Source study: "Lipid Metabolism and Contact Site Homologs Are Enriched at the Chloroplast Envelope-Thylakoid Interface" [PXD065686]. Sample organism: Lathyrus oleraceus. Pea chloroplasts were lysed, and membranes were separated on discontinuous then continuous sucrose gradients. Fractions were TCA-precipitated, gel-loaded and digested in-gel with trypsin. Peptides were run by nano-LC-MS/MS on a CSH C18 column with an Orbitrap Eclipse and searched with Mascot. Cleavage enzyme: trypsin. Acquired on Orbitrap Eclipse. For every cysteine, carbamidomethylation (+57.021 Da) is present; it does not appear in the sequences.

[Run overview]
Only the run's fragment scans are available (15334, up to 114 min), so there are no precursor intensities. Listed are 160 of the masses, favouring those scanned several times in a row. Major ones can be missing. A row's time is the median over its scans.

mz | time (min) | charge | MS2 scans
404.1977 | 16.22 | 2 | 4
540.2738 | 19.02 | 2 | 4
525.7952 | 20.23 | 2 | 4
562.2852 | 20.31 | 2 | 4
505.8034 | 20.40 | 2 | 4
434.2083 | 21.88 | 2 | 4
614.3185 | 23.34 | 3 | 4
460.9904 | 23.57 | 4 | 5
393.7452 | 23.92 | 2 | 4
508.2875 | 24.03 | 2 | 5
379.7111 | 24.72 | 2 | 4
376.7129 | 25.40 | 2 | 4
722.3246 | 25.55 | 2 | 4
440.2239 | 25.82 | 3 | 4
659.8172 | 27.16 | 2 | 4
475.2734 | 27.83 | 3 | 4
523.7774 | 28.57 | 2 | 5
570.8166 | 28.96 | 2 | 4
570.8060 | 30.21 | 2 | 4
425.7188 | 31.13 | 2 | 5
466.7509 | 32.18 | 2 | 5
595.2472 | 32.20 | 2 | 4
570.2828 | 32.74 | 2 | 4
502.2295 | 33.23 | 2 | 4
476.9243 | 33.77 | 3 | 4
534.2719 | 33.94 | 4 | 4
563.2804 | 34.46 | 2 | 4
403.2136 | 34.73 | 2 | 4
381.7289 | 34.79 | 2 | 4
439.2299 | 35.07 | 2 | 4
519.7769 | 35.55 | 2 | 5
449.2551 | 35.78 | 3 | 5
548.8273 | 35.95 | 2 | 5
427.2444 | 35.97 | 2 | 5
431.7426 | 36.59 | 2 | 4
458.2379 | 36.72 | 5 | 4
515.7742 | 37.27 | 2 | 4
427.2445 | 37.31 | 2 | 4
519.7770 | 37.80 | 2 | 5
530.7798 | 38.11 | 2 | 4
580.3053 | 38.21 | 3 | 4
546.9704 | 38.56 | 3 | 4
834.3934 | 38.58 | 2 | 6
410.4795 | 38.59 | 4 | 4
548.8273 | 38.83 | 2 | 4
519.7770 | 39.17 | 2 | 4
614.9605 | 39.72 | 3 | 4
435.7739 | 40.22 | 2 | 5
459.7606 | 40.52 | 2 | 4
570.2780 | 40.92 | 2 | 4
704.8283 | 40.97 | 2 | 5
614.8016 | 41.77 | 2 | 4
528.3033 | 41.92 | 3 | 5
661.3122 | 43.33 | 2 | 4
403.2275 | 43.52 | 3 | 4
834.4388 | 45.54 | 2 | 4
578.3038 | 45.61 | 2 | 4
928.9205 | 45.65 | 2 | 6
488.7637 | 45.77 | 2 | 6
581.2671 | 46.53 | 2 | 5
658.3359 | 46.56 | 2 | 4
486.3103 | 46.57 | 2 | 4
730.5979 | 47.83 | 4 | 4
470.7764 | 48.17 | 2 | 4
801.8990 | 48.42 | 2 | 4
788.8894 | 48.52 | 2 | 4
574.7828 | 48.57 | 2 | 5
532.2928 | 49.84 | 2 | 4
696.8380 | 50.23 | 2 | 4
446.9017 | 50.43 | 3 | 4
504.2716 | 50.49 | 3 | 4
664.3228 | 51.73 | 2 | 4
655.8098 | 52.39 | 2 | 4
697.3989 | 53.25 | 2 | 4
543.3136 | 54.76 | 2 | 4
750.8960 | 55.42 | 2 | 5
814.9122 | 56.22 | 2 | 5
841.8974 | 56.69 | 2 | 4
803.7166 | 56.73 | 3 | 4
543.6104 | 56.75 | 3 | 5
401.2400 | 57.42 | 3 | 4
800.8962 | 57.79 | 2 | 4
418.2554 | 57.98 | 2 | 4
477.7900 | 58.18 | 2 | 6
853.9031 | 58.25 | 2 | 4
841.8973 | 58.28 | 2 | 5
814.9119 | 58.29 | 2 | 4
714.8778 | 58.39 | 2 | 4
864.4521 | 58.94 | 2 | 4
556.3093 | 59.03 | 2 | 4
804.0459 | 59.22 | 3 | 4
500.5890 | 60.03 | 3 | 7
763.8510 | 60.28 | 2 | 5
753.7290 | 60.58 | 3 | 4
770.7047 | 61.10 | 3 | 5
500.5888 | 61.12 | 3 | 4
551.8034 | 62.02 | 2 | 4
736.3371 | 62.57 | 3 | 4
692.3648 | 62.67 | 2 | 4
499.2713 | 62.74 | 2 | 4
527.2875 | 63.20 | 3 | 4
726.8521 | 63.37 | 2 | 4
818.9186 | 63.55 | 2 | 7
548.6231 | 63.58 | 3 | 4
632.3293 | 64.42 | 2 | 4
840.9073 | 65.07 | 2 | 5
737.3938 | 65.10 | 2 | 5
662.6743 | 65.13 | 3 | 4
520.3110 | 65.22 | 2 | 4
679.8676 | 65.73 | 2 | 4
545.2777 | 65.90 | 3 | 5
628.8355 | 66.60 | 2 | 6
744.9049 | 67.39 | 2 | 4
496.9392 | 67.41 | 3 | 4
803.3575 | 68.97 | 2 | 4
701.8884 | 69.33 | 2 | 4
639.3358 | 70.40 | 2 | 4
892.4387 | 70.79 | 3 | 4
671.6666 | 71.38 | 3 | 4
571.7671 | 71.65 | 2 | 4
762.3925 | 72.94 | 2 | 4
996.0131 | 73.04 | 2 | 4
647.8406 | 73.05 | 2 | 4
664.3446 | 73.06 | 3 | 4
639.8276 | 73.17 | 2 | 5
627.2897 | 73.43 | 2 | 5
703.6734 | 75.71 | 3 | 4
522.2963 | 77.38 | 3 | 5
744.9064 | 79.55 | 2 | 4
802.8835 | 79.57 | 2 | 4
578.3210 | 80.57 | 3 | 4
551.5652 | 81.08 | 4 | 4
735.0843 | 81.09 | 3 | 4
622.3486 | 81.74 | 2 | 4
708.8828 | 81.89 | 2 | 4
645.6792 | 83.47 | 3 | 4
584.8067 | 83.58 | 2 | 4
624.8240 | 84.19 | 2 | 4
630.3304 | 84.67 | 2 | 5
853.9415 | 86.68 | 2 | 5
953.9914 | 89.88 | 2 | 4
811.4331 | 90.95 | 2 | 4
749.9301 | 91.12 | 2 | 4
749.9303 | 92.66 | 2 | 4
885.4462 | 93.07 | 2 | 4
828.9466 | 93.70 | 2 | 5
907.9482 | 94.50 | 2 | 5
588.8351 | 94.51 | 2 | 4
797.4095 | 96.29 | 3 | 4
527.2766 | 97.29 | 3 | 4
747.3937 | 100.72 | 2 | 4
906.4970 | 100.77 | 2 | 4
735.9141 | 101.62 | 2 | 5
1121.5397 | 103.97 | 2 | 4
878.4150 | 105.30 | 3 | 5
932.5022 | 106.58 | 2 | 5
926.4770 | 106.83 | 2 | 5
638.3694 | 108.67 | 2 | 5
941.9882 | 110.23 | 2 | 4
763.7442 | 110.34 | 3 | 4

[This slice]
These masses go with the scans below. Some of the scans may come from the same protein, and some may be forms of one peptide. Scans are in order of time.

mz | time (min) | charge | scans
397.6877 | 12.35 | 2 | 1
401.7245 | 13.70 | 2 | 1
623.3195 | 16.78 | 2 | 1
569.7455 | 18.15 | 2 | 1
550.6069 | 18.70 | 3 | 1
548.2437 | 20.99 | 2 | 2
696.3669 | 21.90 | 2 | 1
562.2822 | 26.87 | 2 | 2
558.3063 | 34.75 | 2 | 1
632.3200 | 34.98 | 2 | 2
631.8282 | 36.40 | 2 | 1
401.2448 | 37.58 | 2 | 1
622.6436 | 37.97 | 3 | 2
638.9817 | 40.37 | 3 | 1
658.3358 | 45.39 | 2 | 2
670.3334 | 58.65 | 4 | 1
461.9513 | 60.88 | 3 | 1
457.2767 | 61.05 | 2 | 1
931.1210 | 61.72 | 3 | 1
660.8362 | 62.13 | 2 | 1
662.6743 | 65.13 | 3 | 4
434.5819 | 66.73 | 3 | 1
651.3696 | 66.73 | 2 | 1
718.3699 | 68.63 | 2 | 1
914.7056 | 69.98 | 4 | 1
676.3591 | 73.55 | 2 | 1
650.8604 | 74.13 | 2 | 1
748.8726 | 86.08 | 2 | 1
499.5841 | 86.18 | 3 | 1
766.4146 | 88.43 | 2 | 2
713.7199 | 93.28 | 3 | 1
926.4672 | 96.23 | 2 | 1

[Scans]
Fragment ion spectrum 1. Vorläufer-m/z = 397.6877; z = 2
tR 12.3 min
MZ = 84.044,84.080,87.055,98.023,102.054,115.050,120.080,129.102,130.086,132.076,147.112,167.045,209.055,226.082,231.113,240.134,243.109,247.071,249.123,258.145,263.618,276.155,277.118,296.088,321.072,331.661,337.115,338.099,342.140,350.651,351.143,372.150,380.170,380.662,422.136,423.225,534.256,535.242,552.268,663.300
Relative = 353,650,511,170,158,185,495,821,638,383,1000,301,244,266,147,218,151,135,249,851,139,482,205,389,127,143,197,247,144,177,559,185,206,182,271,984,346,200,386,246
Labelled peaks: nothing assigned
Plausible peptides: no peptide assigned

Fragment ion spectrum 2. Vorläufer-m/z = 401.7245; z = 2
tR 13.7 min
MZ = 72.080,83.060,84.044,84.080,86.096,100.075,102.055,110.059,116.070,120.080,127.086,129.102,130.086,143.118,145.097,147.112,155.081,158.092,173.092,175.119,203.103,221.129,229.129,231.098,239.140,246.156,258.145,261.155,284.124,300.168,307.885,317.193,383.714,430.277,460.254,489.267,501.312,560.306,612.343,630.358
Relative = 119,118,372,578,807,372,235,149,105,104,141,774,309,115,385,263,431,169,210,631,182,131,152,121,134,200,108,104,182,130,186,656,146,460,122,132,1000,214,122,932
Labelled peaks: y1 at 175.12, y2 at 246.16, y3 at 317.19, y4 at 430.28, y5 at 501.31, y6 at 630.36, b2 at 173.09, y1-NH3 at 158.09, y2-NH3 at 229.13, y3-NH3 at 300.17, y6-H2O at 612.34, b2-H2O at 155.08, b3-H2O at 284.12, a2 at 145.10, int. TE-CO at 203.10, int. TE at 231.10, imm E-H2O at 84.04, imm L/I at 86.10, imm E at 102.06
Plausible peptides:
  ATEAIAAR | 99%
Source protein: Peroxisomal and mitochondrial division factor 2-like (KIW84_020424, A0A9D5B7B8)

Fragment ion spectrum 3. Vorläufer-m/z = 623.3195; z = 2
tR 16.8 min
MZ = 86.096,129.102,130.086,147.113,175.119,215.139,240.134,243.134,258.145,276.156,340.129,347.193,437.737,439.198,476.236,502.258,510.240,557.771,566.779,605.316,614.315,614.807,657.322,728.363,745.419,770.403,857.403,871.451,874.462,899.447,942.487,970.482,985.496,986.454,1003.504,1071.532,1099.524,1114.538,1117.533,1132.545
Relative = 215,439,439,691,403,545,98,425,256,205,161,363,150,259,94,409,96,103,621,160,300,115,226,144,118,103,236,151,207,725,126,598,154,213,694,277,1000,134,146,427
Labelled peaks: y1 at 147.11, y2 at 276.16, y3 at 347.19, y4 at 476.24, y6 at 745.42, y7 at 874.46, y7^2 at 437.74, y8 at 1003.50, y8^2 at 502.26, y9 at 1132.55, y9^2 at 566.78, b2 at 243.13, b5 at 657.32, b6 at 770.40, b7 at 899.45, b8 at 970.48, b9 at 1099.52, y1-H2O at 129.10, y1-NH3 at 130.09, y2-H2O at 258.15, y8-H2O at 985.50, y9-H2O at 1114.54, y9-H2O^2 at 557.77, a2 at 215.14, a7 at 871.45, a8 at 942.49, a9 at 1071.53, precursor-H2O^2 at 614.32, precursor-NH3^2 at 614.81, imm L/I at 86.10
Plausible peptides:
  IEEERIEAEK | 99%
Source protein: Large ribosomal subunit protein bL9c (RPL9, P11894)

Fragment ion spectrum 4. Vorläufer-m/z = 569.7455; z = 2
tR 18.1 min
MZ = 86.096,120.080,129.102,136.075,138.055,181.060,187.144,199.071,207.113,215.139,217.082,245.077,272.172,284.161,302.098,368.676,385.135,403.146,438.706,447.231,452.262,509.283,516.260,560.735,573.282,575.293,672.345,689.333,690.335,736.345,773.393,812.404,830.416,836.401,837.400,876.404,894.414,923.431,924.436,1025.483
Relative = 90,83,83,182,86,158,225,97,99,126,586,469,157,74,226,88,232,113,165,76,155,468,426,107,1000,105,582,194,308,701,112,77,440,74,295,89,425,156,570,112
Labelled peaks: y2 at 272.17, y4 at 516.26, y5 at 573.28, y6 at 736.35, y6^2 at 368.68, y7 at 837.40, y8 at 894.41, b2 at 245.08, b3 at 302.10, b4 at 403.15, y4-CH4SO at 452.26, y5-CH4SO at 509.28, y6-CH4SO at 672.35, y7-CH4SO at 773.39, y8-CH4SO at 830.42, y8-H2O at 876.40, y8-H2O^2 at 438.71, b4-H2O at 385.14, a2 at 217.08, precursor-H2O^2 at 560.74, imm Y at 136.08
Plausible peptides:
  DEGTYGPM(ox)PR | 99%
Source protein: prolycopene isomerase (KIW84_062501, A0A9D4W8L5)
Likely interfering peptide: LTSFNQNASR (2+), giving b2 at 215.14, y4 at 447.23, y5 at 575.29, y6 at 689.33, y7 at 836.40, y8 at 923.43

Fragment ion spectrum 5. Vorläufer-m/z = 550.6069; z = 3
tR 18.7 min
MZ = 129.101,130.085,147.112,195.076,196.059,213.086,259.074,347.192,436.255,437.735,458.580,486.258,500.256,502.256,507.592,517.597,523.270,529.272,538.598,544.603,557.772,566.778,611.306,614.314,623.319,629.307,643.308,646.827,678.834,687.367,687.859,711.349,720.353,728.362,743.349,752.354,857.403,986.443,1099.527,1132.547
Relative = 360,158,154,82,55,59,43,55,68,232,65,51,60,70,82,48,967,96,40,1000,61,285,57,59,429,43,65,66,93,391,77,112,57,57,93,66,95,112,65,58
Against scan 3, the neutral mass is about 404.17 Da heavier. Shared peaks include scan 3's y1, y3, y7^2, y8^2, y9 and y9^2.
Labelled peaks: y1 at 147.11, y3 at 347.19, y7^2 at 437.74, y8^2 at 502.26, y9 at 1132.55, y9^2 at 566.78, y10^2 at 623.32, y11^2 at 687.37, y11^3 at 458.58, y12^3 at 507.59, b12^2 at 752.35, y1-H2O at 129.10, y1-NH3 at 130.09, y9-H2O^2 at 557.77, y10-H2O^2 at 614.31, b2-CH4SO at 213.09, b2-H2O at 259.07, b4-H2O at 500.26, b10-H2O^2 at 643.31, b12-H2O^2 at 743.35, precursor-CH4SO^3 at 529.27, precursor-H2O^3 at 544.60
Plausible peptides:
  EM(ox)KIEEERIEAEK | 99%
Source protein: Large ribosomal subunit protein bL9c (RPL9, P11894)

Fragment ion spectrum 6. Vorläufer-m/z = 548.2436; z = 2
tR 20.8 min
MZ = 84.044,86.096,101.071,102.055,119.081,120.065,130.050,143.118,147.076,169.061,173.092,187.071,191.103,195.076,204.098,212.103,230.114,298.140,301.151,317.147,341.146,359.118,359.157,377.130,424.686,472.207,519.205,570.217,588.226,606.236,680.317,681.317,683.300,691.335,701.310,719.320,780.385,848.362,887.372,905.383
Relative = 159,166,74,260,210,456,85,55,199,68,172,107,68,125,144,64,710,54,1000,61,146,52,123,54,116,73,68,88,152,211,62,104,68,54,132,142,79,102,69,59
Labelled peaks: y1 at 120.07, y2 at 191.10, b2 at 230.11, b3 at 317.15, b5 at 519.21, b6 at 606.24, b7 at 719.32, b8 at 848.36, b9 at 905.38, y1-H2O at 102.06, y2-H2O at 173.09, y4-H2O at 359.16, b2-H2O at 212.10, b6-H2O at 588.23, b7-H2O at 701.31, b9-H2O at 887.37, int. EG-H2O at 169.06, int. EG at 187.07, int. SSDS at 377.13, imm E-H2O at 84.04, imm L/I at 86.10, imm Q at 101.07
Plausible peptides:
  TQSSDSIEGAT | 99%
Source protein: K(+) efflux antiporter 2 (KIW84_045189, A0A9D4XHX9)

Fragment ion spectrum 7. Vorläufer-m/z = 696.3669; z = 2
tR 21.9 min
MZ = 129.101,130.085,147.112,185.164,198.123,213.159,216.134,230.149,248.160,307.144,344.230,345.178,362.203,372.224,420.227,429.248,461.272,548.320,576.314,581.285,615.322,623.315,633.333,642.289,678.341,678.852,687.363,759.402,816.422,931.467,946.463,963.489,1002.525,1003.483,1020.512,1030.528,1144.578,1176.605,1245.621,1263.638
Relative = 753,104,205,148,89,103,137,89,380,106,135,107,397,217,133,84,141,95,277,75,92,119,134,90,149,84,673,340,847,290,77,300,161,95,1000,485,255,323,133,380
Labelled peaks: y1 at 147.11, y2 at 248.16, y3 at 362.20, y4 at 461.27, y7 at 759.40, y8 at 816.42, y9 at 963.49, y10 at 1020.51, y12 at 1176.61, y13 at 1263.64, b2 at 216.13, b4 at 372.22, b5 at 429.25, b6 at 576.31, b7 at 633.33, b10 at 931.47, b11 at 1030.53, b12 at 1144.58, b13 at 1245.62, b13^2 at 623.32, y1-H2O at 129.10, y1-NH3 at 130.09, y2-H2O at 230.15, y3-NH3 at 345.18, y9-NH3 at 946.46, y10-NH3 at 1003.48, b2-H2O at 198.12, b7-H2O at 615.32, a4 at 344.23, a6 at 548.32, precursor-H2O^2 at 687.36
Plausible peptides:
  KSGVGFGPSNVNTK | 99%
Source protein: Protein LOW PSII ACCUMULATION 2, chloroplastic (KIW84_074774, A0A9D4ZYK2)

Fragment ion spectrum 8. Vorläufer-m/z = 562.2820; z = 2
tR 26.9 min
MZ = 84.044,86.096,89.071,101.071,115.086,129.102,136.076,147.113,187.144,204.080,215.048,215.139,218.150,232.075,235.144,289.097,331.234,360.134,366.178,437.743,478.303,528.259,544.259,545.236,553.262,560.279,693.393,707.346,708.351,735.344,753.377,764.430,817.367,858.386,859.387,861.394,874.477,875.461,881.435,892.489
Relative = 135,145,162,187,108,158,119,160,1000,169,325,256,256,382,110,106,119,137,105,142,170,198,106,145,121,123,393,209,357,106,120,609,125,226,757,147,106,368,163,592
Labelled peaks: y1 at 147.11, y2 at 218.15, y3 at 331.23, y4 at 478.30, y6 at 693.39, y7 at 764.43, y8 at 892.49, b2 at 232.08, b3 at 360.13, y1-H2O at 129.10, y8-H2O at 874.48, y8-NH3 at 875.46, y8-H2O^2 at 437.74, a2 at 204.08, imm Q-NH3 at 84.04, imm L/I at 86.10, imm Q at 101.07
Plausible peptides:
  ACQASQFIAK | 99%
Source protein: a variant or close relative of Mitochondrial ATP synthase subunit G protein (KIW84_070559, A0A9D4ZUL7)

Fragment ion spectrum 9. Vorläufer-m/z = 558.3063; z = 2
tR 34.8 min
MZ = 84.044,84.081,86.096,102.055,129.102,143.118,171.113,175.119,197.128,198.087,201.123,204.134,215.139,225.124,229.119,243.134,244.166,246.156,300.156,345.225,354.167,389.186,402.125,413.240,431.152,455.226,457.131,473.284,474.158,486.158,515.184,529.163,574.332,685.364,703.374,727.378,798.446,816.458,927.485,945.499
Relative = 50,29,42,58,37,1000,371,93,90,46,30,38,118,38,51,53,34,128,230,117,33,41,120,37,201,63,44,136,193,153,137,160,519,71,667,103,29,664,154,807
Labelled peaks: y1 at 175.12, y2 at 246.16, y3 at 345.23, y4 at 473.28, y5 at 574.33, y6 at 703.37, y7 at 816.46, y8 at 945.50, b2 at 171.11, b3 at 300.16, b4 at 413.24, y6-H2O at 685.36, y7-H2O at 798.45, y8-H2O at 927.49, a2 at 143.12, int. VE-CO at 201.12, int. EL-CO at 215.14, int. EL-H2O at 225.12, int. VE at 229.12, int. EL at 243.13, imm E-H2O at 84.04, imm L/I at 86.10, imm E at 102.06
Plausible peptides:
  AVELETQVAR | 99%
Source protein: Peroxisomal and mitochondrial division factor 2-like (KIW84_020424, A0A9D5B7B8)

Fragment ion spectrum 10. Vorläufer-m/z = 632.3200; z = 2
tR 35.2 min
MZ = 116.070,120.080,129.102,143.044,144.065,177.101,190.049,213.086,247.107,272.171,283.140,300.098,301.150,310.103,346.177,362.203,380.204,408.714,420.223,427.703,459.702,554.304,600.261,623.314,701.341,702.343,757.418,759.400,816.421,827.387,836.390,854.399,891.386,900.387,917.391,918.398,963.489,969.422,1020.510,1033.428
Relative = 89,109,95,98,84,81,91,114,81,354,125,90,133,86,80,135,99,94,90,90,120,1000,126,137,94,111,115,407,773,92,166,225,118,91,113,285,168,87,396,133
Relative to scan 7, the neutral mass is about 128.09 Da lighter. Recurring here: that scan's y3, y7, y8, y9 and y10. Shifted by that mass: that scan's b5 to 301.15 (b4 here).
Labelled peaks: y3 at 362.20, y7 at 759.40, y7^2 at 380.20, y8 at 816.42, y8^2 at 408.71, y9 at 963.49, y10 at 1020.51, b4 at 301.15, y1-H2O at 129.10, b4-H2O at 283.14, precursor-H2O^2 at 623.31, imm F at 120.08
Plausible peptides:
  SGVGFGPSNVNTK | 90%
Source protein: Protein LOW PSII ACCUMULATION 2, chloroplastic (KIW84_074774, A0A9D4ZYK2)

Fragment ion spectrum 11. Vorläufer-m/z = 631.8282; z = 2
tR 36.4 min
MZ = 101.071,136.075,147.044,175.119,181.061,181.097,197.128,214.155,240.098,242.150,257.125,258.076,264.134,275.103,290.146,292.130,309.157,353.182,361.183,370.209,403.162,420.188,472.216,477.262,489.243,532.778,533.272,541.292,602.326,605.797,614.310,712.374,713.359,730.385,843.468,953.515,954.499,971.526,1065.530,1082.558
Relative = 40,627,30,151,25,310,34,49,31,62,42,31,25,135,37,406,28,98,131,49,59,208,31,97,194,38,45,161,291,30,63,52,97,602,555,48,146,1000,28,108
Labelled peaks: y1 at 175.12, y2 at 290.15, y3 at 361.18, y4 at 489.24, y5 at 602.33, y6 at 730.39, y7 at 843.47, y8 at 971.53, b2 at 292.13, b3 at 420.19, b4 at 533.27, y4-NH3 at 472.22, y6-H2O at 712.37, y6-NH3 at 713.36, y8-H2O at 953.52, y8-NH3 at 954.50, y8-H2O^2 at 477.26, y9-NH3 at 1082.56, y9-H2O^2 at 541.29, b2-NH3 at 275.10, b3-NH3 at 403.16, a2 at 264.13, int. QI-CO at 214.16, int. QI at 242.15, int. QQ at 257.13, int. QQI at 370.21, imm Q at 101.07, imm Y at 136.08
Plausible peptides:
  YQQIQLQADR | 99%
Source protein: UDP-N-acetylmuramoyl-L-alanyl-D-glutamate--2,6-diaminopimelate ligase MurE homolog, chloroplastic (KIW84_070875, A0A9D4ZSV2)

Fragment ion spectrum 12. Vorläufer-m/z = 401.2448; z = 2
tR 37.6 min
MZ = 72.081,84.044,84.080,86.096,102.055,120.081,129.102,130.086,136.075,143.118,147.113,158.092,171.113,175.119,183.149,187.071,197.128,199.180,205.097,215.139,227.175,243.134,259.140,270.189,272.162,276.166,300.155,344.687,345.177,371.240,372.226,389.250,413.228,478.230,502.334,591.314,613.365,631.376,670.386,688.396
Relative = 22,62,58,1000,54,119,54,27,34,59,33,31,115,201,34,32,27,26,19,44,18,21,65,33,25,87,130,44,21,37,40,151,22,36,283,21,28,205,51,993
Labelled peaks: y1 at 175.12, y2 at 276.17, y3 at 389.25, y4 at 502.33, y5 at 631.38, y6 at 688.40, b2 at 171.11, b3 at 300.16, y1-NH3 at 158.09, y2-NH3 at 259.14, y3-H2O at 371.24, y3-NH3 at 372.23, y5-H2O at 613.37, y6-H2O at 670.39, a2 at 143.12, a3 at 272.16, int. GE at 187.07, int. LT-H2O at 197.13, int. LL-CO at 199.18, int. LT at 215.14, int. LL at 227.18, int. EL at 243.13, imm E-H2O at 84.04, imm L/I at 86.10, imm E at 102.06
Plausible peptides:
  IGELLTR | 99%
Source protein: FtsZ protein (ftsZ, O65875)

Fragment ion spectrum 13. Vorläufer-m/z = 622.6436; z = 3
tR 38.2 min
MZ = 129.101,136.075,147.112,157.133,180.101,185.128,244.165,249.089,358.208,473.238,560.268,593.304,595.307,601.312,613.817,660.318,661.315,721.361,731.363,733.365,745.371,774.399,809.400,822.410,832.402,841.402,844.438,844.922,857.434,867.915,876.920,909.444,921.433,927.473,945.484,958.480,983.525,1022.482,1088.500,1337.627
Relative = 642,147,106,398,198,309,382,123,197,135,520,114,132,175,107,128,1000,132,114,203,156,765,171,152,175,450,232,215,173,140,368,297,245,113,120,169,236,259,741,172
Labelled peaks: y1 at 147.11, y2 at 244.17, y3 at 358.21, y4 at 473.24, y5 at 560.27, y6 at 661.32, y7 at 774.40, y8 at 921.43, y9 at 1022.48, y12 at 1337.63, y13^2 at 733.37, y15^2 at 841.40, y16^2 at 876.92, b2 at 185.13, b7 at 745.37, b8 at 844.44, b9 at 945.48, y1-H2O at 129.10, y8-CH4SO at 857.43, y9-CH4SO at 958.48, y12-H2O^2 at 660.32, y15-CH4SO^2 at 809.40, y15-H2O^2 at 832.40, y16-CH4SO^2 at 844.92, y16-H2O^2 at 867.92, b9-H2O at 927.47, a2 at 157.13, precursor-CH4SO^3 at 601.31, int. TM(ox) at 249.09
Plausible peptides:
  IATDKSEVTM(ox)LTSDNPK | 99%
Source protein: UDP-N-acetylmuramoyl-L-alanyl-D-glutamate--2,6-diaminopimelate ligase MurE homolog, chloroplastic (KIW84_070875, A0A9D4ZSV2)

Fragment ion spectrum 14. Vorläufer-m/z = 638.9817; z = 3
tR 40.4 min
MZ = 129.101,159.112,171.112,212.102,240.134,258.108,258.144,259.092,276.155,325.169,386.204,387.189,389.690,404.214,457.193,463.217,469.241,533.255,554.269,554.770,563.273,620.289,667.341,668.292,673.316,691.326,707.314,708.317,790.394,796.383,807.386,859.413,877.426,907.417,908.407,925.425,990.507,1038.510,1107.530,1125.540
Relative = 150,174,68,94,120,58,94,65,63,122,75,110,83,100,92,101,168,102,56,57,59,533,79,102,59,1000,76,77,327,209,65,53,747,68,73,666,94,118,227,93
Labelled peaks: y2 at 276.16, y3 at 404.21, y4 at 533.26, y5 at 620.29, y6 at 691.33, y7 at 790.39, y8 at 877.43, y9 at 990.51, b2 at 258.14, b4 at 469.24, b6 at 667.34, b7 at 796.38, b8 at 925.43, b8^2 at 463.22, b9 at 1038.51, b10 at 1125.54, b10^2 at 563.27, y1-H2O at 129.10, y3-H2O at 386.20, y3-NH3 at 387.19, y6-H2O at 673.32, y8-H2O at 859.41, b2-H2O at 240.13, b6-H2O^2 at 325.17, b7-H2O^2 at 389.69, b8-H2O at 907.42, b8-NH3 at 908.41, b10-H2O at 1107.53, b10-H2O^2 at 554.27, int. VA at 171.11, int. PN at 212.10, int. EQ at 258.11, int. EE at 259.09, int. PTEE at 457.19, int. PNPTEE at 668.29, b10-H2O^2 M+1 at 554.77
Plausible peptides:
  KEPNPTEEISVASEQEK | 99%
Source protein: Sec-independent protein translocase protein TATA, chloroplastic (TATA, Q9XH46)

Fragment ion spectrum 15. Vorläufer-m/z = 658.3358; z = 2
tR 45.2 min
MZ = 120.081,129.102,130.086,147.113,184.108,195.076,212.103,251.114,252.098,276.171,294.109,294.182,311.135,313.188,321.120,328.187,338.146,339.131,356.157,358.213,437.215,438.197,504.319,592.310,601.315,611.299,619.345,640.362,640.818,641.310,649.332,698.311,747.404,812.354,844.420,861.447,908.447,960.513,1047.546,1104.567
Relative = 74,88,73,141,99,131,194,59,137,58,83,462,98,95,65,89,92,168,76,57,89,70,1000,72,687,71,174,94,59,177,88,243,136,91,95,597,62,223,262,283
Labelled peaks: y1 at 147.11, y2 at 294.18, y4 at 504.32, y5 at 619.35, y6 at 747.40, y7 at 861.45, y8 at 960.51, y9 at 1047.55, y10 at 1104.57, y11^2 at 601.32, b2 at 212.10, b4 at 356.16, b8 at 812.35, y1-H2O at 129.10, y1-NH3 at 130.09, y2-H2O at 276.17, y7-NH3 at 844.42, y11-H2O^2 at 592.31, b2-NH3 at 195.08, b3-H2O at 251.11, b3-NH3 at 252.10, b4-H2O at 338.15, b4-NH3 at 339.13, b5-H2O at 437.22, b5-NH3 at 438.20, a2 at 184.11, precursor-H2O^2 at 649.33, int. PIF at 358.21, imm F at 120.08
Plausible peptides:
  NPGSVNQDPIFK | 99%
Source protein: Chlorophyll a-b binding protein P4, chloroplastic (lhcA-P4, Q9SQL2)

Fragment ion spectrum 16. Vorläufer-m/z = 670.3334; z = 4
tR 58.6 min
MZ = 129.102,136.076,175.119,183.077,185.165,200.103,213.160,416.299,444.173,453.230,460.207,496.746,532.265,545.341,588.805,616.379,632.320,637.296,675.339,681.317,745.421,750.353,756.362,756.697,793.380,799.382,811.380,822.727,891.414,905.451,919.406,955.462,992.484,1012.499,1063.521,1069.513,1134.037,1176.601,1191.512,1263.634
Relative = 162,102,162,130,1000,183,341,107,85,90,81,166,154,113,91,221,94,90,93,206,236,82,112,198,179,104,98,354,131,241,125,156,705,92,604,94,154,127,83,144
Labelled peaks: y1 at 175.12, y3 at 416.30, y4 at 545.34, y5 at 616.38, y6 at 745.42, y7 at 905.45, y7^2 at 453.23, y8 at 992.48, y8^2 at 496.75, y9 at 1063.52, y9^2 at 532.27, y10 at 1176.60, y10^2 at 588.81, y11 at 1263.63, y11^2 at 632.32, y15^2 at 891.41, y16^2 at 955.46, y18^2 at 1069.51, y19^2 at 1134.04, y19^3 at 756.36, y21^3 at 822.73, b2 at 213.16, a2 at 185.17, int. AQ at 200.10, int. AQED at 444.17, y19^3 M+1 at 756.70
Plausible peptides:
  LVAQEDIKECQTSLASCEAELKR | 99%
Source protein: K(+) efflux antiporter 2 (KIW84_045189, A0A9D4XHX9)

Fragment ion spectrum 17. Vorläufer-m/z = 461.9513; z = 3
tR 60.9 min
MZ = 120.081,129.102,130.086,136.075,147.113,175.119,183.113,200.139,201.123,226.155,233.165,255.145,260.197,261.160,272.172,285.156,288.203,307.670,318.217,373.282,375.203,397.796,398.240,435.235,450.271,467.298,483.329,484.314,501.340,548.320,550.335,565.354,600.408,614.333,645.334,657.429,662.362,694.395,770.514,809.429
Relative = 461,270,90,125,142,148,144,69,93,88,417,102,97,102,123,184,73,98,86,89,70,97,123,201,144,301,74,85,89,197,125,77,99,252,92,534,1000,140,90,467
Labelled peaks: y1 at 147.11, y2 at 260.20, y3 at 373.28, y4 at 501.34, y5 at 600.41, y6 at 657.43, y7 at 770.51, b2 at 226.16, b4 at 467.30, b5 at 614.33, b5^2 at 307.67, y1-H2O at 129.10, y1-NH3 at 130.09, y4-H2O at 483.33, y4-NH3 at 484.31, b4-NH3 at 450.27, b5-CH4SO at 550.34, int. GVQ at 285.16, int. IGVQ at 398.24
Plausible peptides:
  KPLQM(ox)IGVQLLK | 99%
Source protein: SAP domain-containing protein (KIW84_063823, A0A9D4WAX2)
Likely interfering peptide: IFNIYPR (2+), giving y1 at 175.12, b2 at 261.16, y2 at 272.17, b3 at 375.20, y3 at 435.24, y4 at 548.32, y5 at 662.36, y6 at 809.43

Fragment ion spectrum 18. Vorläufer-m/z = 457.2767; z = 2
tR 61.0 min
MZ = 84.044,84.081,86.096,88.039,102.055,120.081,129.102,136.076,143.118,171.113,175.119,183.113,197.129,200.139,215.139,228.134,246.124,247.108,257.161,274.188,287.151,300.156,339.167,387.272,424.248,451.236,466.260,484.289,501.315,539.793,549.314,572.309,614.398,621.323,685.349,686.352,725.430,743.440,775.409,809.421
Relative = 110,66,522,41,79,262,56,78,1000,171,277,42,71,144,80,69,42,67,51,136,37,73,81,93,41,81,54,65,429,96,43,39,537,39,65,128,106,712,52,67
Labelled peaks: y1 at 175.12, y2 at 274.19, y3 at 387.27, y4 at 501.32, y5 at 614.40, y6 at 743.44, b2 at 171.11, b3 at 300.16, y2-NH3 at 257.16, y4-NH3 at 484.29, y6-H2O at 725.43, a2 at 143.12, int. LN-CO at 200.14, int. LN at 228.13, imm E-H2O at 84.04, imm L/I at 86.10, imm E at 102.06
Plausible peptides:
  GLELNIVR | 99%
Source protein: Peroxisomal and mitochondrial division factor 2-like (KIW84_020424, A0A9D5B7B8)

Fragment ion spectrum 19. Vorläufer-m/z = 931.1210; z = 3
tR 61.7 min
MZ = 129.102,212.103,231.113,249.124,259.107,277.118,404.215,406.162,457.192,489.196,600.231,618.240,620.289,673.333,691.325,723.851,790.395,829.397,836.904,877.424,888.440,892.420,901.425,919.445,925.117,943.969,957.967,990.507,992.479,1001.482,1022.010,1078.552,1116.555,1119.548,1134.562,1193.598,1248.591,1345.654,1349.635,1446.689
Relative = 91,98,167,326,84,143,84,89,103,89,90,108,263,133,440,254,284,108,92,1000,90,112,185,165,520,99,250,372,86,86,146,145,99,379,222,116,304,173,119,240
Against scan 14, this peptide measures about 876.42 Da heavier. Shared peaks include scan 14's y3, y5, y6, y7 and y9. Moved by the same mass, divided by the ion's charge: that scan's b2 to 1134.56 (b9 here), b4 to 1345.65 (b11 here), b8^2 to 901.43 (b15^2 here), b10^2 to 1001.48 (b17^2 here).
Labelled peaks: y3 at 404.22, y5 at 620.29, y6 at 691.33, y7 at 790.40, y9 at 990.51, y10 at 1119.55, y11 at 1248.59, y12 at 1349.64, y13 at 1446.69, y13^2 at 723.85, y15^2 at 829.40, y18^2 at 1022.01, y19^2 at 1078.55, y21^2 at 1193.60, b2 at 277.12, b3 at 406.16, b7 at 877.42, b9 at 1134.56, b11 at 1345.65, b11^2 at 673.33, b14^2 at 836.90, b15^2 at 901.43, b16^2 at 957.97, b17^2 at 1001.48, y1-H2O at 129.10, b2-H2O at 259.11, b4-H2O at 489.20, b5-H2O at 618.24, b9-H2O at 1116.56, b15-H2O^2 at 892.42, b17-H2O^2 at 992.48, a2 at 249.12, precursor-H2O^3 at 925.12, int. PN at 212.10, int. PTEE at 457.19
Plausible peptides:
  EFETELKKEPNPTEEISVASEQEK | 99%
Source protein: Sec-independent protein translocase protein TATA, chloroplastic (TATA, Q9XH46)

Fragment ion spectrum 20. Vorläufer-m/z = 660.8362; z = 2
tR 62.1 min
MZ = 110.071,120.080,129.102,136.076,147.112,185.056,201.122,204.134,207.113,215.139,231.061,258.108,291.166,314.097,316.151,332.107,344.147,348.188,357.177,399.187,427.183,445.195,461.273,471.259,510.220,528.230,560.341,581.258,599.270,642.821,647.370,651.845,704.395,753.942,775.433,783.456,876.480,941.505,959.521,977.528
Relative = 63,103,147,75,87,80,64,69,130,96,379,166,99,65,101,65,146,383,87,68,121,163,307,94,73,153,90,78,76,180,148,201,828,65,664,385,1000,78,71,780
Labelled peaks: nothing assigned
Plausible peptides: unidentified

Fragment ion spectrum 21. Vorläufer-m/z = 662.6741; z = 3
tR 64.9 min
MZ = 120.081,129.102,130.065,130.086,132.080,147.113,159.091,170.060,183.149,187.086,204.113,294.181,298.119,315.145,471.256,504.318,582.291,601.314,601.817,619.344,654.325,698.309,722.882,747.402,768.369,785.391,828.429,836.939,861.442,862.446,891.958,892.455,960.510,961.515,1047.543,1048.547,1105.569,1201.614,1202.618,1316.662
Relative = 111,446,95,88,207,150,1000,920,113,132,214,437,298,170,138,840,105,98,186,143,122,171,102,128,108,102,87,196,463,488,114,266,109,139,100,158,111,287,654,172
Compared with scan 15, this peptide measures about 670.34 Da heavier. Shared peaks include scan 15's y2, y4, y5, y6, y7, y8, y9 and y11^2.
Labelled peaks: y1 at 147.11, y2 at 294.18, y4 at 504.32, y5 at 619.34, y6 at 747.40, y7 at 861.44, y8 at 960.51, y9 at 1047.54, y11 at 1201.61, y11^2 at 601.31, b2 at 315.15, b6 at 785.39, y1-H2O at 129.10, y1-NH3 at 130.09, y16-NH3^2 at 891.96, b2-NH3 at 298.12, b5-NH3 at 654.33, b6-NH3 at 768.37, int. DIKN at 471.26, imm F at 120.08, imm W at 159.09, y7 M+1 at 862.45
Plausible peptides:
  WQDIKNPGSVNQDPIFK | 99%
Source protein: Chlorophyll a-b binding protein P4, chloroplastic (lhcA-P4, Q9SQL2)

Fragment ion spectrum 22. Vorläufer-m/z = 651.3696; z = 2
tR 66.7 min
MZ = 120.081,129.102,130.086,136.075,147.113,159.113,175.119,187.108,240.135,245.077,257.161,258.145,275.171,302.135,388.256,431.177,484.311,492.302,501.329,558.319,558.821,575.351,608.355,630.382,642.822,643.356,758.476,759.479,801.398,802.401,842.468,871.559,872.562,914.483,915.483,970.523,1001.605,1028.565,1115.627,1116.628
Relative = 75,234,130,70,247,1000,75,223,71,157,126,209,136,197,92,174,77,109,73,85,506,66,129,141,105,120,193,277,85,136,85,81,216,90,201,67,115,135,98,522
Labelled peaks: y1 at 147.11, y2 at 275.17, y3 at 388.26, y5 at 630.38, y6 at 758.48, y7 at 871.56, y9 at 1115.63, y9^2 at 558.32, b2 at 187.11, b3 at 302.14, b4 at 431.18, b7 at 801.40, b8 at 914.48, y1-H2O at 129.10, y1-NH3 at 130.09, y2-H2O at 257.16, y2-NH3 at 258.15, y4-NH3 at 484.31, a2 at 159.11, int. DE at 245.08
Plausible peptides:
  SVDELKELLQK | 99%
Source protein: K(+) efflux antiporter 2 (KIW84_045189, A0A9D4XHX9)

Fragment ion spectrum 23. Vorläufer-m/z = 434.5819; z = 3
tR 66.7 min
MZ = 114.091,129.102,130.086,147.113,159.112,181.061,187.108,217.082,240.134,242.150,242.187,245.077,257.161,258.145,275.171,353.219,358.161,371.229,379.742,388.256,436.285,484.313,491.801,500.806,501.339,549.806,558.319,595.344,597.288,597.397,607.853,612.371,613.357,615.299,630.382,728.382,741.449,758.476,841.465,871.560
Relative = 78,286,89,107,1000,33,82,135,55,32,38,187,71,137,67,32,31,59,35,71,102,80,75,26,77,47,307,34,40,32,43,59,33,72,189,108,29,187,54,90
The same neutral mass as scan 22, in a different charge state and at about the same time. Shared peaks include scan 22's b2, y1, y2, y3, y5, y6, y7 and y9^2.
Labelled peaks: y1 at 147.11, y2 at 275.17, y3 at 388.26, y4 at 501.34, y5 at 630.38, y6 at 758.48, y6^2 at 379.74, y7 at 871.56, y7^2 at 436.29, y8^2 at 500.81, y9^2 at 558.32, y10^2 at 607.85, b2 at 187.11, y1-H2O at 129.10, y1-NH3 at 130.09, y2-H2O at 257.16, y2-NH3 at 258.15, y3-NH3 at 371.23, y4-NH3 at 484.31, y5-H2O at 612.37, y5-NH3 at 613.36, y6-NH3 at 741.45, y8-H2O^2 at 491.80, y9-NH3^2 at 549.81, a2 at 159.11, int. DE-CO at 217.08, int. LQ at 242.15, int. LK at 242.19, int. DE at 245.08, int. DEL at 358.16
Plausible peptides:
  SVDELKELLQK | 99%
Source protein: K(+) efflux antiporter 2 (KIW84_045189, A0A9D4XHX9)

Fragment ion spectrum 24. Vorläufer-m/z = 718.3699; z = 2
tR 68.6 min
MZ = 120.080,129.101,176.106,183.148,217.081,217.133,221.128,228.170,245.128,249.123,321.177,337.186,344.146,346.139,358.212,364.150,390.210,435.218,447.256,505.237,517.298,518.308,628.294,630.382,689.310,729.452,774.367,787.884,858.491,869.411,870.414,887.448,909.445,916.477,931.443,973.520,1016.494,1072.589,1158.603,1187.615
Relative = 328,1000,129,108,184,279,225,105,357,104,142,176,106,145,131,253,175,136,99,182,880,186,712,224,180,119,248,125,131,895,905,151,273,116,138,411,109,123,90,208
Labelled peaks: y3 at 321.18, y5 at 517.30, y6 at 630.38, y7 at 729.45, y8 at 858.49, y9 at 973.52, y10 at 1072.59, y11 at 1187.62, b2 at 249.12, b3 at 364.15, b9 at 1016.49, y1-H2O at 129.10, b3-H2O at 346.14, a2 at 221.13, int. VDE at 344.15, imm F at 120.08
Plausible peptides:
  FTDVDEVIPVSSK | 99%
Source protein: GTP-binding protein Era (KIW84_042875, A0A9D5AT57)

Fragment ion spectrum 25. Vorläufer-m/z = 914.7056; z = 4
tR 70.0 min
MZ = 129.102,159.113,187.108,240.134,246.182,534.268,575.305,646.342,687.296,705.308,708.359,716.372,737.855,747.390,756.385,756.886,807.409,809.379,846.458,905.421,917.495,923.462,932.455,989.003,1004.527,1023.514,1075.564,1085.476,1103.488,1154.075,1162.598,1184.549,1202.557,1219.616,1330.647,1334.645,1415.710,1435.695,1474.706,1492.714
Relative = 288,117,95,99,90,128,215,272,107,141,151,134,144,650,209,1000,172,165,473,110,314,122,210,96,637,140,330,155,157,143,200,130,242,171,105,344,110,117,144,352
Labelled peaks: nothing assigned
Plausible peptides: no reliable match

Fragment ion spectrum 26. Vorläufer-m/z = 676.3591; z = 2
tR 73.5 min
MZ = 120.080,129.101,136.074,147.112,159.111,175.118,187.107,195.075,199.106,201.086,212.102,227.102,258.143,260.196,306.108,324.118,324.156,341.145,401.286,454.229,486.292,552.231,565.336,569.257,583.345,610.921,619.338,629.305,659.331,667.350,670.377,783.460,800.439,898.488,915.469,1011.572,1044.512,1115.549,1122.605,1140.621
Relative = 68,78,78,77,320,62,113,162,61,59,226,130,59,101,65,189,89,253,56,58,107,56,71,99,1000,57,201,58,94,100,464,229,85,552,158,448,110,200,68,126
Labelled peaks: y1 at 147.11, y2 at 260.20, y4 at 486.29, y5 at 583.35, y6 at 670.38, y7 at 783.46, y8 at 898.49, y9 at 1011.57, y10 at 1140.62, y11^2 at 619.34, b2 at 212.10, b3 at 341.15, b4 at 454.23, b5 at 569.26, y1-H2O at 129.10, y5-H2O at 565.34, y10-H2O at 1122.61, b2-NH3 at 195.08, b3-NH3 at 324.12, b5-NH3 at 552.23, precursor-H2O^2 at 667.35, int. PE-CO at 199.11, int. PE at 227.10, int. PPE at 324.16
Plausible peptides:
  NPELDLSPPELK | 99%
Source protein: GST C-terminal domain-containing protein (KIW84_061748, A0A9D4W6N9)

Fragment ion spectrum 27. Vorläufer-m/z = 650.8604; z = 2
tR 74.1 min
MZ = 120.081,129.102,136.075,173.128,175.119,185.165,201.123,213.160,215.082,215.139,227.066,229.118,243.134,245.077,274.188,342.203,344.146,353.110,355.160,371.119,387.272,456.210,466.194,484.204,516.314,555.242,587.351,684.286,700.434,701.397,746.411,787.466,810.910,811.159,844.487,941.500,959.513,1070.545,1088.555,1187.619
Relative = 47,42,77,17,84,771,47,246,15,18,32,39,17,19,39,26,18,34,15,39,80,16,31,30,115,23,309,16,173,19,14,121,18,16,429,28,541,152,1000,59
Labelled peaks: y1 at 175.12, y2 at 274.19, y3 at 387.27, y4 at 516.31, y5 at 587.35, y6 at 700.43, y7 at 787.47, y8 at 844.49, y9 at 959.51, y10 at 1088.56, y11 at 1187.62, b2 at 213.16, b3 at 342.20, y9-H2O at 941.50, y10-H2O at 1070.55, a2 at 185.17, int. SL-CO at 173.13, int. SL at 201.12, int. EL-CO at 215.14, int. ED-H2O at 227.07, int. VE at 229.12, int. EL at 243.13, int. ED at 245.08, int. VED at 344.15
Plausible peptides:
  LVEDGSLAELVR | 99%
Source protein: Xylose isomerase (KIW84_040385, A0A9D4XA28)

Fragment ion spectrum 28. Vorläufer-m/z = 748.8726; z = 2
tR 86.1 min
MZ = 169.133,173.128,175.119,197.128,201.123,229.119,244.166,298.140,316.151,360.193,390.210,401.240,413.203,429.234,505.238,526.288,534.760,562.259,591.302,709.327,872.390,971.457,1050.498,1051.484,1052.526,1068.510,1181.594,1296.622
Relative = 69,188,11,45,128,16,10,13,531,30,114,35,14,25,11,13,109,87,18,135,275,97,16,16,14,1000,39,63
Labelled peaks: y1 at 175.12, y4 at 390.21, y5 at 505.24, y6 at 562.26, y7 at 709.33, y8 at 872.39, y9 at 971.46, y10 at 1068.51, y10^2 at 534.76, y11 at 1181.59, y11^2 at 591.30, y12 at 1296.62, b2 at 201.12, b3 at 316.15, b4 at 429.23, b5 at 526.29, y10-H2O at 1050.50, y10-NH3 at 1051.48, b3-H2O at 298.14, a2 at 173.13, a4 at 401.24, int. PV-CO at 169.13, int. PV at 197.13, int. LD at 229.12, int. PVY at 360.19
Plausible peptides:
  SLDLPVYFGDAGSR | 99%
Source protein: K(+) efflux antiporter 2 (KIW84_045189, A0A9D4XHX9)

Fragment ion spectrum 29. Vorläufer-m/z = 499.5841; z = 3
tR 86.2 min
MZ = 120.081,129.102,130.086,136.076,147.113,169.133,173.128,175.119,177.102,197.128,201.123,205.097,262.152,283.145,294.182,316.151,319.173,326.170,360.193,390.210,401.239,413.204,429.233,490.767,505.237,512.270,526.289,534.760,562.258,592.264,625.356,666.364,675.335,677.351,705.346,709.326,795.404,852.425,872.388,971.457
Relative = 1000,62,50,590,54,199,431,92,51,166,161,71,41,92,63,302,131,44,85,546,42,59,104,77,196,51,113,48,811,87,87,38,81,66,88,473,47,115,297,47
Same neutral mass as scan 28, at another charge and at about the same time. Shared peaks include scan 28's y1, y4, y5, y6, y7, y8, y9 and y10^2.
Labelled peaks: y1 at 175.12, y2 at 262.15, y3 at 319.17, y4 at 390.21, y5 at 505.24, y6 at 562.26, y7 at 709.33, y8 at 872.39, y9 at 971.46, y10^2 at 534.76, b2 at 201.12, b3 at 316.15, b4 at 429.23, b5 at 526.29, b6 at 625.36, a2 at 173.13, a4 at 401.24, int. PV-CO at 169.13, int. FG-CO at 177.10, int. PV at 197.13, int. FG at 205.10, int. DLP at 326.17, int. PVY at 360.19, imm F at 120.08, imm Y at 136.08
Plausible peptides:
  SLDLPVYFGDAGSR | 99%
Source protein: K(+) efflux antiporter 2 (KIW84_045189, A0A9D4XHX9)

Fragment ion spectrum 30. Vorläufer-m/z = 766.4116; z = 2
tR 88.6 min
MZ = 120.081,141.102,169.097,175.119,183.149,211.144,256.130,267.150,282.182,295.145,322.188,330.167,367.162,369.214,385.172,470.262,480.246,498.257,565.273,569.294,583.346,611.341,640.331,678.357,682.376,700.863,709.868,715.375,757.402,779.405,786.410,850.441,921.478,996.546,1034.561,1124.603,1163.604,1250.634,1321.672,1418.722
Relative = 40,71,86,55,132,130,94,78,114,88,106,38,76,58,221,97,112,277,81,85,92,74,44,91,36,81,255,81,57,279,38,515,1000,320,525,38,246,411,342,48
Labelled peaks: y1 at 175.12, y2 at 322.19, y4 at 565.27, y5 at 678.36, y6 at 779.41, y7 at 850.44, y8 at 921.48, y9 at 1034.56, y10 at 1163.60, y11 at 1250.63, y12 at 1321.67, y13 at 1418.72, y13^2 at 709.87, b2 at 211.14, b3 at 282.18, b4 at 369.21, b5 at 498.26, b6 at 611.34, b7 at 682.38, y13-H2O^2 at 700.86, b5-H2O at 480.25, a2 at 183.15, a5 at 470.26, a6 at 583.35, precursor-H2O^2 at 757.40, int. PA-CO at 141.10, int. PA at 169.10, int. PAS at 256.13, int. SEI at 330.17, int. PASE at 385.17, int. PASEIA at 569.29, imm F at 120.08
Plausible peptides:
  LPASEIAATINEFR | 99%
Source protein: K(+) efflux antiporter 2 (KIW84_045189, A0A9D4XHX9)
Likely interfering peptide: FFIQPLAPTEAAAR (2+), giving b2 at 295.15, y7 at 715.38, y8 at 786.41, y10 at 996.55, y11 at 1124.60

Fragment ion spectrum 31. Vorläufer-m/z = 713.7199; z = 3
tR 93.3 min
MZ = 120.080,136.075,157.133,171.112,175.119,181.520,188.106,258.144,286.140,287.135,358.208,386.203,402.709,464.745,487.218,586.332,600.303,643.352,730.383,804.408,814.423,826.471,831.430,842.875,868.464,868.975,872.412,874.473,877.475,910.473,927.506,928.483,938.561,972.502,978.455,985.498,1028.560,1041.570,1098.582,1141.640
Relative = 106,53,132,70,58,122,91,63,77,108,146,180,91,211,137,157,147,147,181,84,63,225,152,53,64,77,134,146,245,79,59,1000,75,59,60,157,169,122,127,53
Labelled peaks: y1 at 175.12, y6 at 586.33, y7 at 643.35, y8 at 730.38, y9 at 831.43, y10 at 928.48, y10^2 at 464.75, y11 at 1041.57, y17^2 at 877.48, b4 at 287.14, b5 at 386.20, b9 at 872.41, b10 at 985.50, b11 at 1098.58, y10-H2O at 910.47, y17-H2O^2 at 868.46, a5 at 358.21, int. GVT at 258.14, int. PTS at 286.14, int. PPYE at 487.22, int. PPYEL at 600.30, imm Y at 136.08
Plausible peptides:
  TGAGVPPYELLLPTSGPGVTGR | 99%
Source protein: Lipoxygenase (KIW84_071989, A0A9D4VJQ2)

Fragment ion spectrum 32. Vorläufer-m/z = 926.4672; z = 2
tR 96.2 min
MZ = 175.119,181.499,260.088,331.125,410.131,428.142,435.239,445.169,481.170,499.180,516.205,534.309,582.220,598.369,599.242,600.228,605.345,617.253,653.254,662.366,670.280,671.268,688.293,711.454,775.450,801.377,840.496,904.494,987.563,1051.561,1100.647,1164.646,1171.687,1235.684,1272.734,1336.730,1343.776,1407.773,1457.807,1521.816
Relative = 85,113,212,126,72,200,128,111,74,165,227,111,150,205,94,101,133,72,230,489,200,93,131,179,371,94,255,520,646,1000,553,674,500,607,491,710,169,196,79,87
Labelled peaks: y1 at 175.12, y3 at 435.24, y4 at 534.31, y5 at 605.35, y6 at 662.37, y7 at 775.45, y8 at 904.49, y9 at 1051.56, y10 at 1164.65, y11 at 1235.68, y12 at 1336.73, y13 at 1407.77, y14 at 1521.82, b3 at 260.09, b4 at 331.13, b5 at 445.17, b6 at 516.21, b7 at 617.25, b8 at 688.29, b9 at 801.38, y6-CH4SO at 598.37, y7-CH4SO at 711.45, y8-CH4SO at 840.50, y9-CH4SO at 987.56, y10-CH4SO at 1100.65, y11-CH4SO at 1171.69, y12-CH4SO at 1272.73, y13-CH4SO at 1343.78, y14-CH4SO at 1457.81, b5-NH3 at 428.14, b6-NH3 at 499.18, b7-H2O at 599.24, b7-NH3 at 600.23, b8-H2O at 670.28, b8-NH3 at 671.27
Plausible peptides:
  SGDANATALFELGAVM(ox)LR | 99%
Source protein: Tetratricopeptide repeat domain-containing protein pyg7 (KIW84_065046, A0A9D5A6Y0)

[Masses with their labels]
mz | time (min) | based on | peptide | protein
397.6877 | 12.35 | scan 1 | unlabelled | -
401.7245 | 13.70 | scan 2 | ATEAIAAR | Peroxisomal and mitochondrial division factor 2-like (A0A9D5B7B8)
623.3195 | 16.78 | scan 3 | IEEERIEAEK | RPL9
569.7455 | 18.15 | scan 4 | DEGTYGPM(ox)PR | prolycopene isomerase (A0A9D4W8L5)
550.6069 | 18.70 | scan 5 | EM(ox)KIEEERIEAEK | RPL9
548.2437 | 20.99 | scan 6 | TQSSDSIEGAT | K(+) efflux antiporter 2 (A0A9D4XHX9)
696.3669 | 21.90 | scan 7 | KSGVGFGPSNVNTK | Protein LOW PSII ACCUMULATION 2, chloroplastic (A0A9D4ZYK2)
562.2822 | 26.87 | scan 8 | ACQASQFIAK | a variant or close relative of Mitochondrial ATP synthase subunit G protein (A0A9D4ZUL7)
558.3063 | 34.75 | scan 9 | AVELETQVAR | Peroxisomal and mitochondrial division factor 2-like (A0A9D5B7B8)
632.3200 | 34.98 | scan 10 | SGVGFGPSNVNTK | Protein LOW PSII ACCUMULATION 2, chloroplastic (A0A9D4ZYK2)
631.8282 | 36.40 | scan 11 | YQQIQLQADR | UDP-N-acetylmuramoyl-L-alanyl-D-glutamate--2,6-diaminopimelate ligase MurE homolog, chloroplastic (A0A9D4ZSV2)
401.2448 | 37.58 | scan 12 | IGELLTR | ftsZ
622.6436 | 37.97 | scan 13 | IATDKSEVTM(ox)LTSDNPK | UDP-N-acetylmuramoyl-L-alanyl-D-glutamate--2,6-diaminopimelate ligase MurE homolog, chloroplastic (A0A9D4ZSV2)
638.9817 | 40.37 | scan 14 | KEPNPTEEISVASEQEK | TATA
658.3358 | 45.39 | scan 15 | NPGSVNQDPIFK | lhcA-P4
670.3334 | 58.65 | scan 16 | LVAQEDIKECQTSLASCEAELKR | K(+) efflux antiporter 2 (A0A9D4XHX9)
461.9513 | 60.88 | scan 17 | KPLQM(ox)IGVQLLK | SAP domain-containing protein (A0A9D4WAX2)
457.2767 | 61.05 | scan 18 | GLELNIVR | Peroxisomal and mitochondrial division factor 2-like (A0A9D5B7B8)
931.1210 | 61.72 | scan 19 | EFETELKKEPNPTEEISVASEQEK | TATA
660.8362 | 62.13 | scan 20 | unlabelled | -
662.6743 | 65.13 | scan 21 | WQDIKNPGSVNQDPIFK | lhcA-P4
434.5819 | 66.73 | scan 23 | SVDELKELLQK | K(+) efflux antiporter 2 (A0A9D4XHX9)
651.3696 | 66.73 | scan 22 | SVDELKELLQK | K(+) efflux antiporter 2 (A0A9D4XHX9)
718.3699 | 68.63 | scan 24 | FTDVDEVIPVSSK | GTP-binding protein Era (A0A9D5AT57)
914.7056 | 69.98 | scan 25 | unlabelled | -
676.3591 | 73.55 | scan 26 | NPELDLSPPELK | GST C-terminal domain-containing protein (A0A9D4W6N9)
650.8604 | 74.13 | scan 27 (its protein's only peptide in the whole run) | LVEDGSLAELVR | Xylose isomerase (A0A9D4XA28) (rests on one peptide)
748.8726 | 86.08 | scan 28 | SLDLPVYFGDAGSR | K(+) efflux antiporter 2 (A0A9D4XHX9)
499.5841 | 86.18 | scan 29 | SLDLPVYFGDAGSR | K(+) efflux antiporter 2 (A0A9D4XHX9)
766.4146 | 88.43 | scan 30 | LPASEIAATINEFR | K(+) efflux antiporter 2 (A0A9D4XHX9)
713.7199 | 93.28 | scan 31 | TGAGVPPYELLLPTSGPGVTGR | Lipoxygenase (A0A9D4VJQ2)
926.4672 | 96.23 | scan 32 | SGDANATALFELGAVM(ox)LR | Tetratricopeptide repeat domain-containing protein pyg7 (A0A9D5A6Y0)

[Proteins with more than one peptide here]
- Scans 2, 9 and 18: 3 peptides of Peroxisomal and mitochondrial division factor 2-like (KIW84_020424, A0A9D5B7B8). These scans cover residues 80-97 and 234-241 of its 310 residues.
- Scans 3 and 5: 2 peptides of Large ribosomal subunit protein bL9c (RPL9, P11894). These scans cover residues 92-104 of its 194 residues.
- Scans 6, 16, 22, 23, 28, 29 and 30: 5 peptides of K(+) efflux antiporter 2 (KIW84_045189, A0A9D4XHX9). These scans cover residues 122-132, 244-266, 1022-1035, 1117-1130 and 1161-1171 of its 1171 residues.
- Scans 7 and 10: 2 peptides of Protein LOW PSII ACCUMULATION 2, chloroplastic (KIW84_074774, A0A9D4ZYK2). These scans cover residues 41-54 of its 170 residues.
- Scans 11 and 13: 2 peptides of UDP-N-acetylmuramoyl-L-alanyl-D-glutamate--2,6-diaminopimelate ligase MurE homolog, chloroplastic (KIW84_070875, A0A9D4ZSV2). These scans cover residues 77-86 and 623-639 of its 756 residues.
- Scans 14 and 19: 2 peptides of Sec-independent protein translocase protein TATA, chloroplastic (TATA, Q9XH46). These scans cover residues 102-125 of its 137 residues.
- Scans 15 and 21: 2 peptides of Chlorophyll a-b binding protein P4, chloroplastic (lhcA-P4, Q9SQL2). These scans cover residues 157-173 of its 252 residues.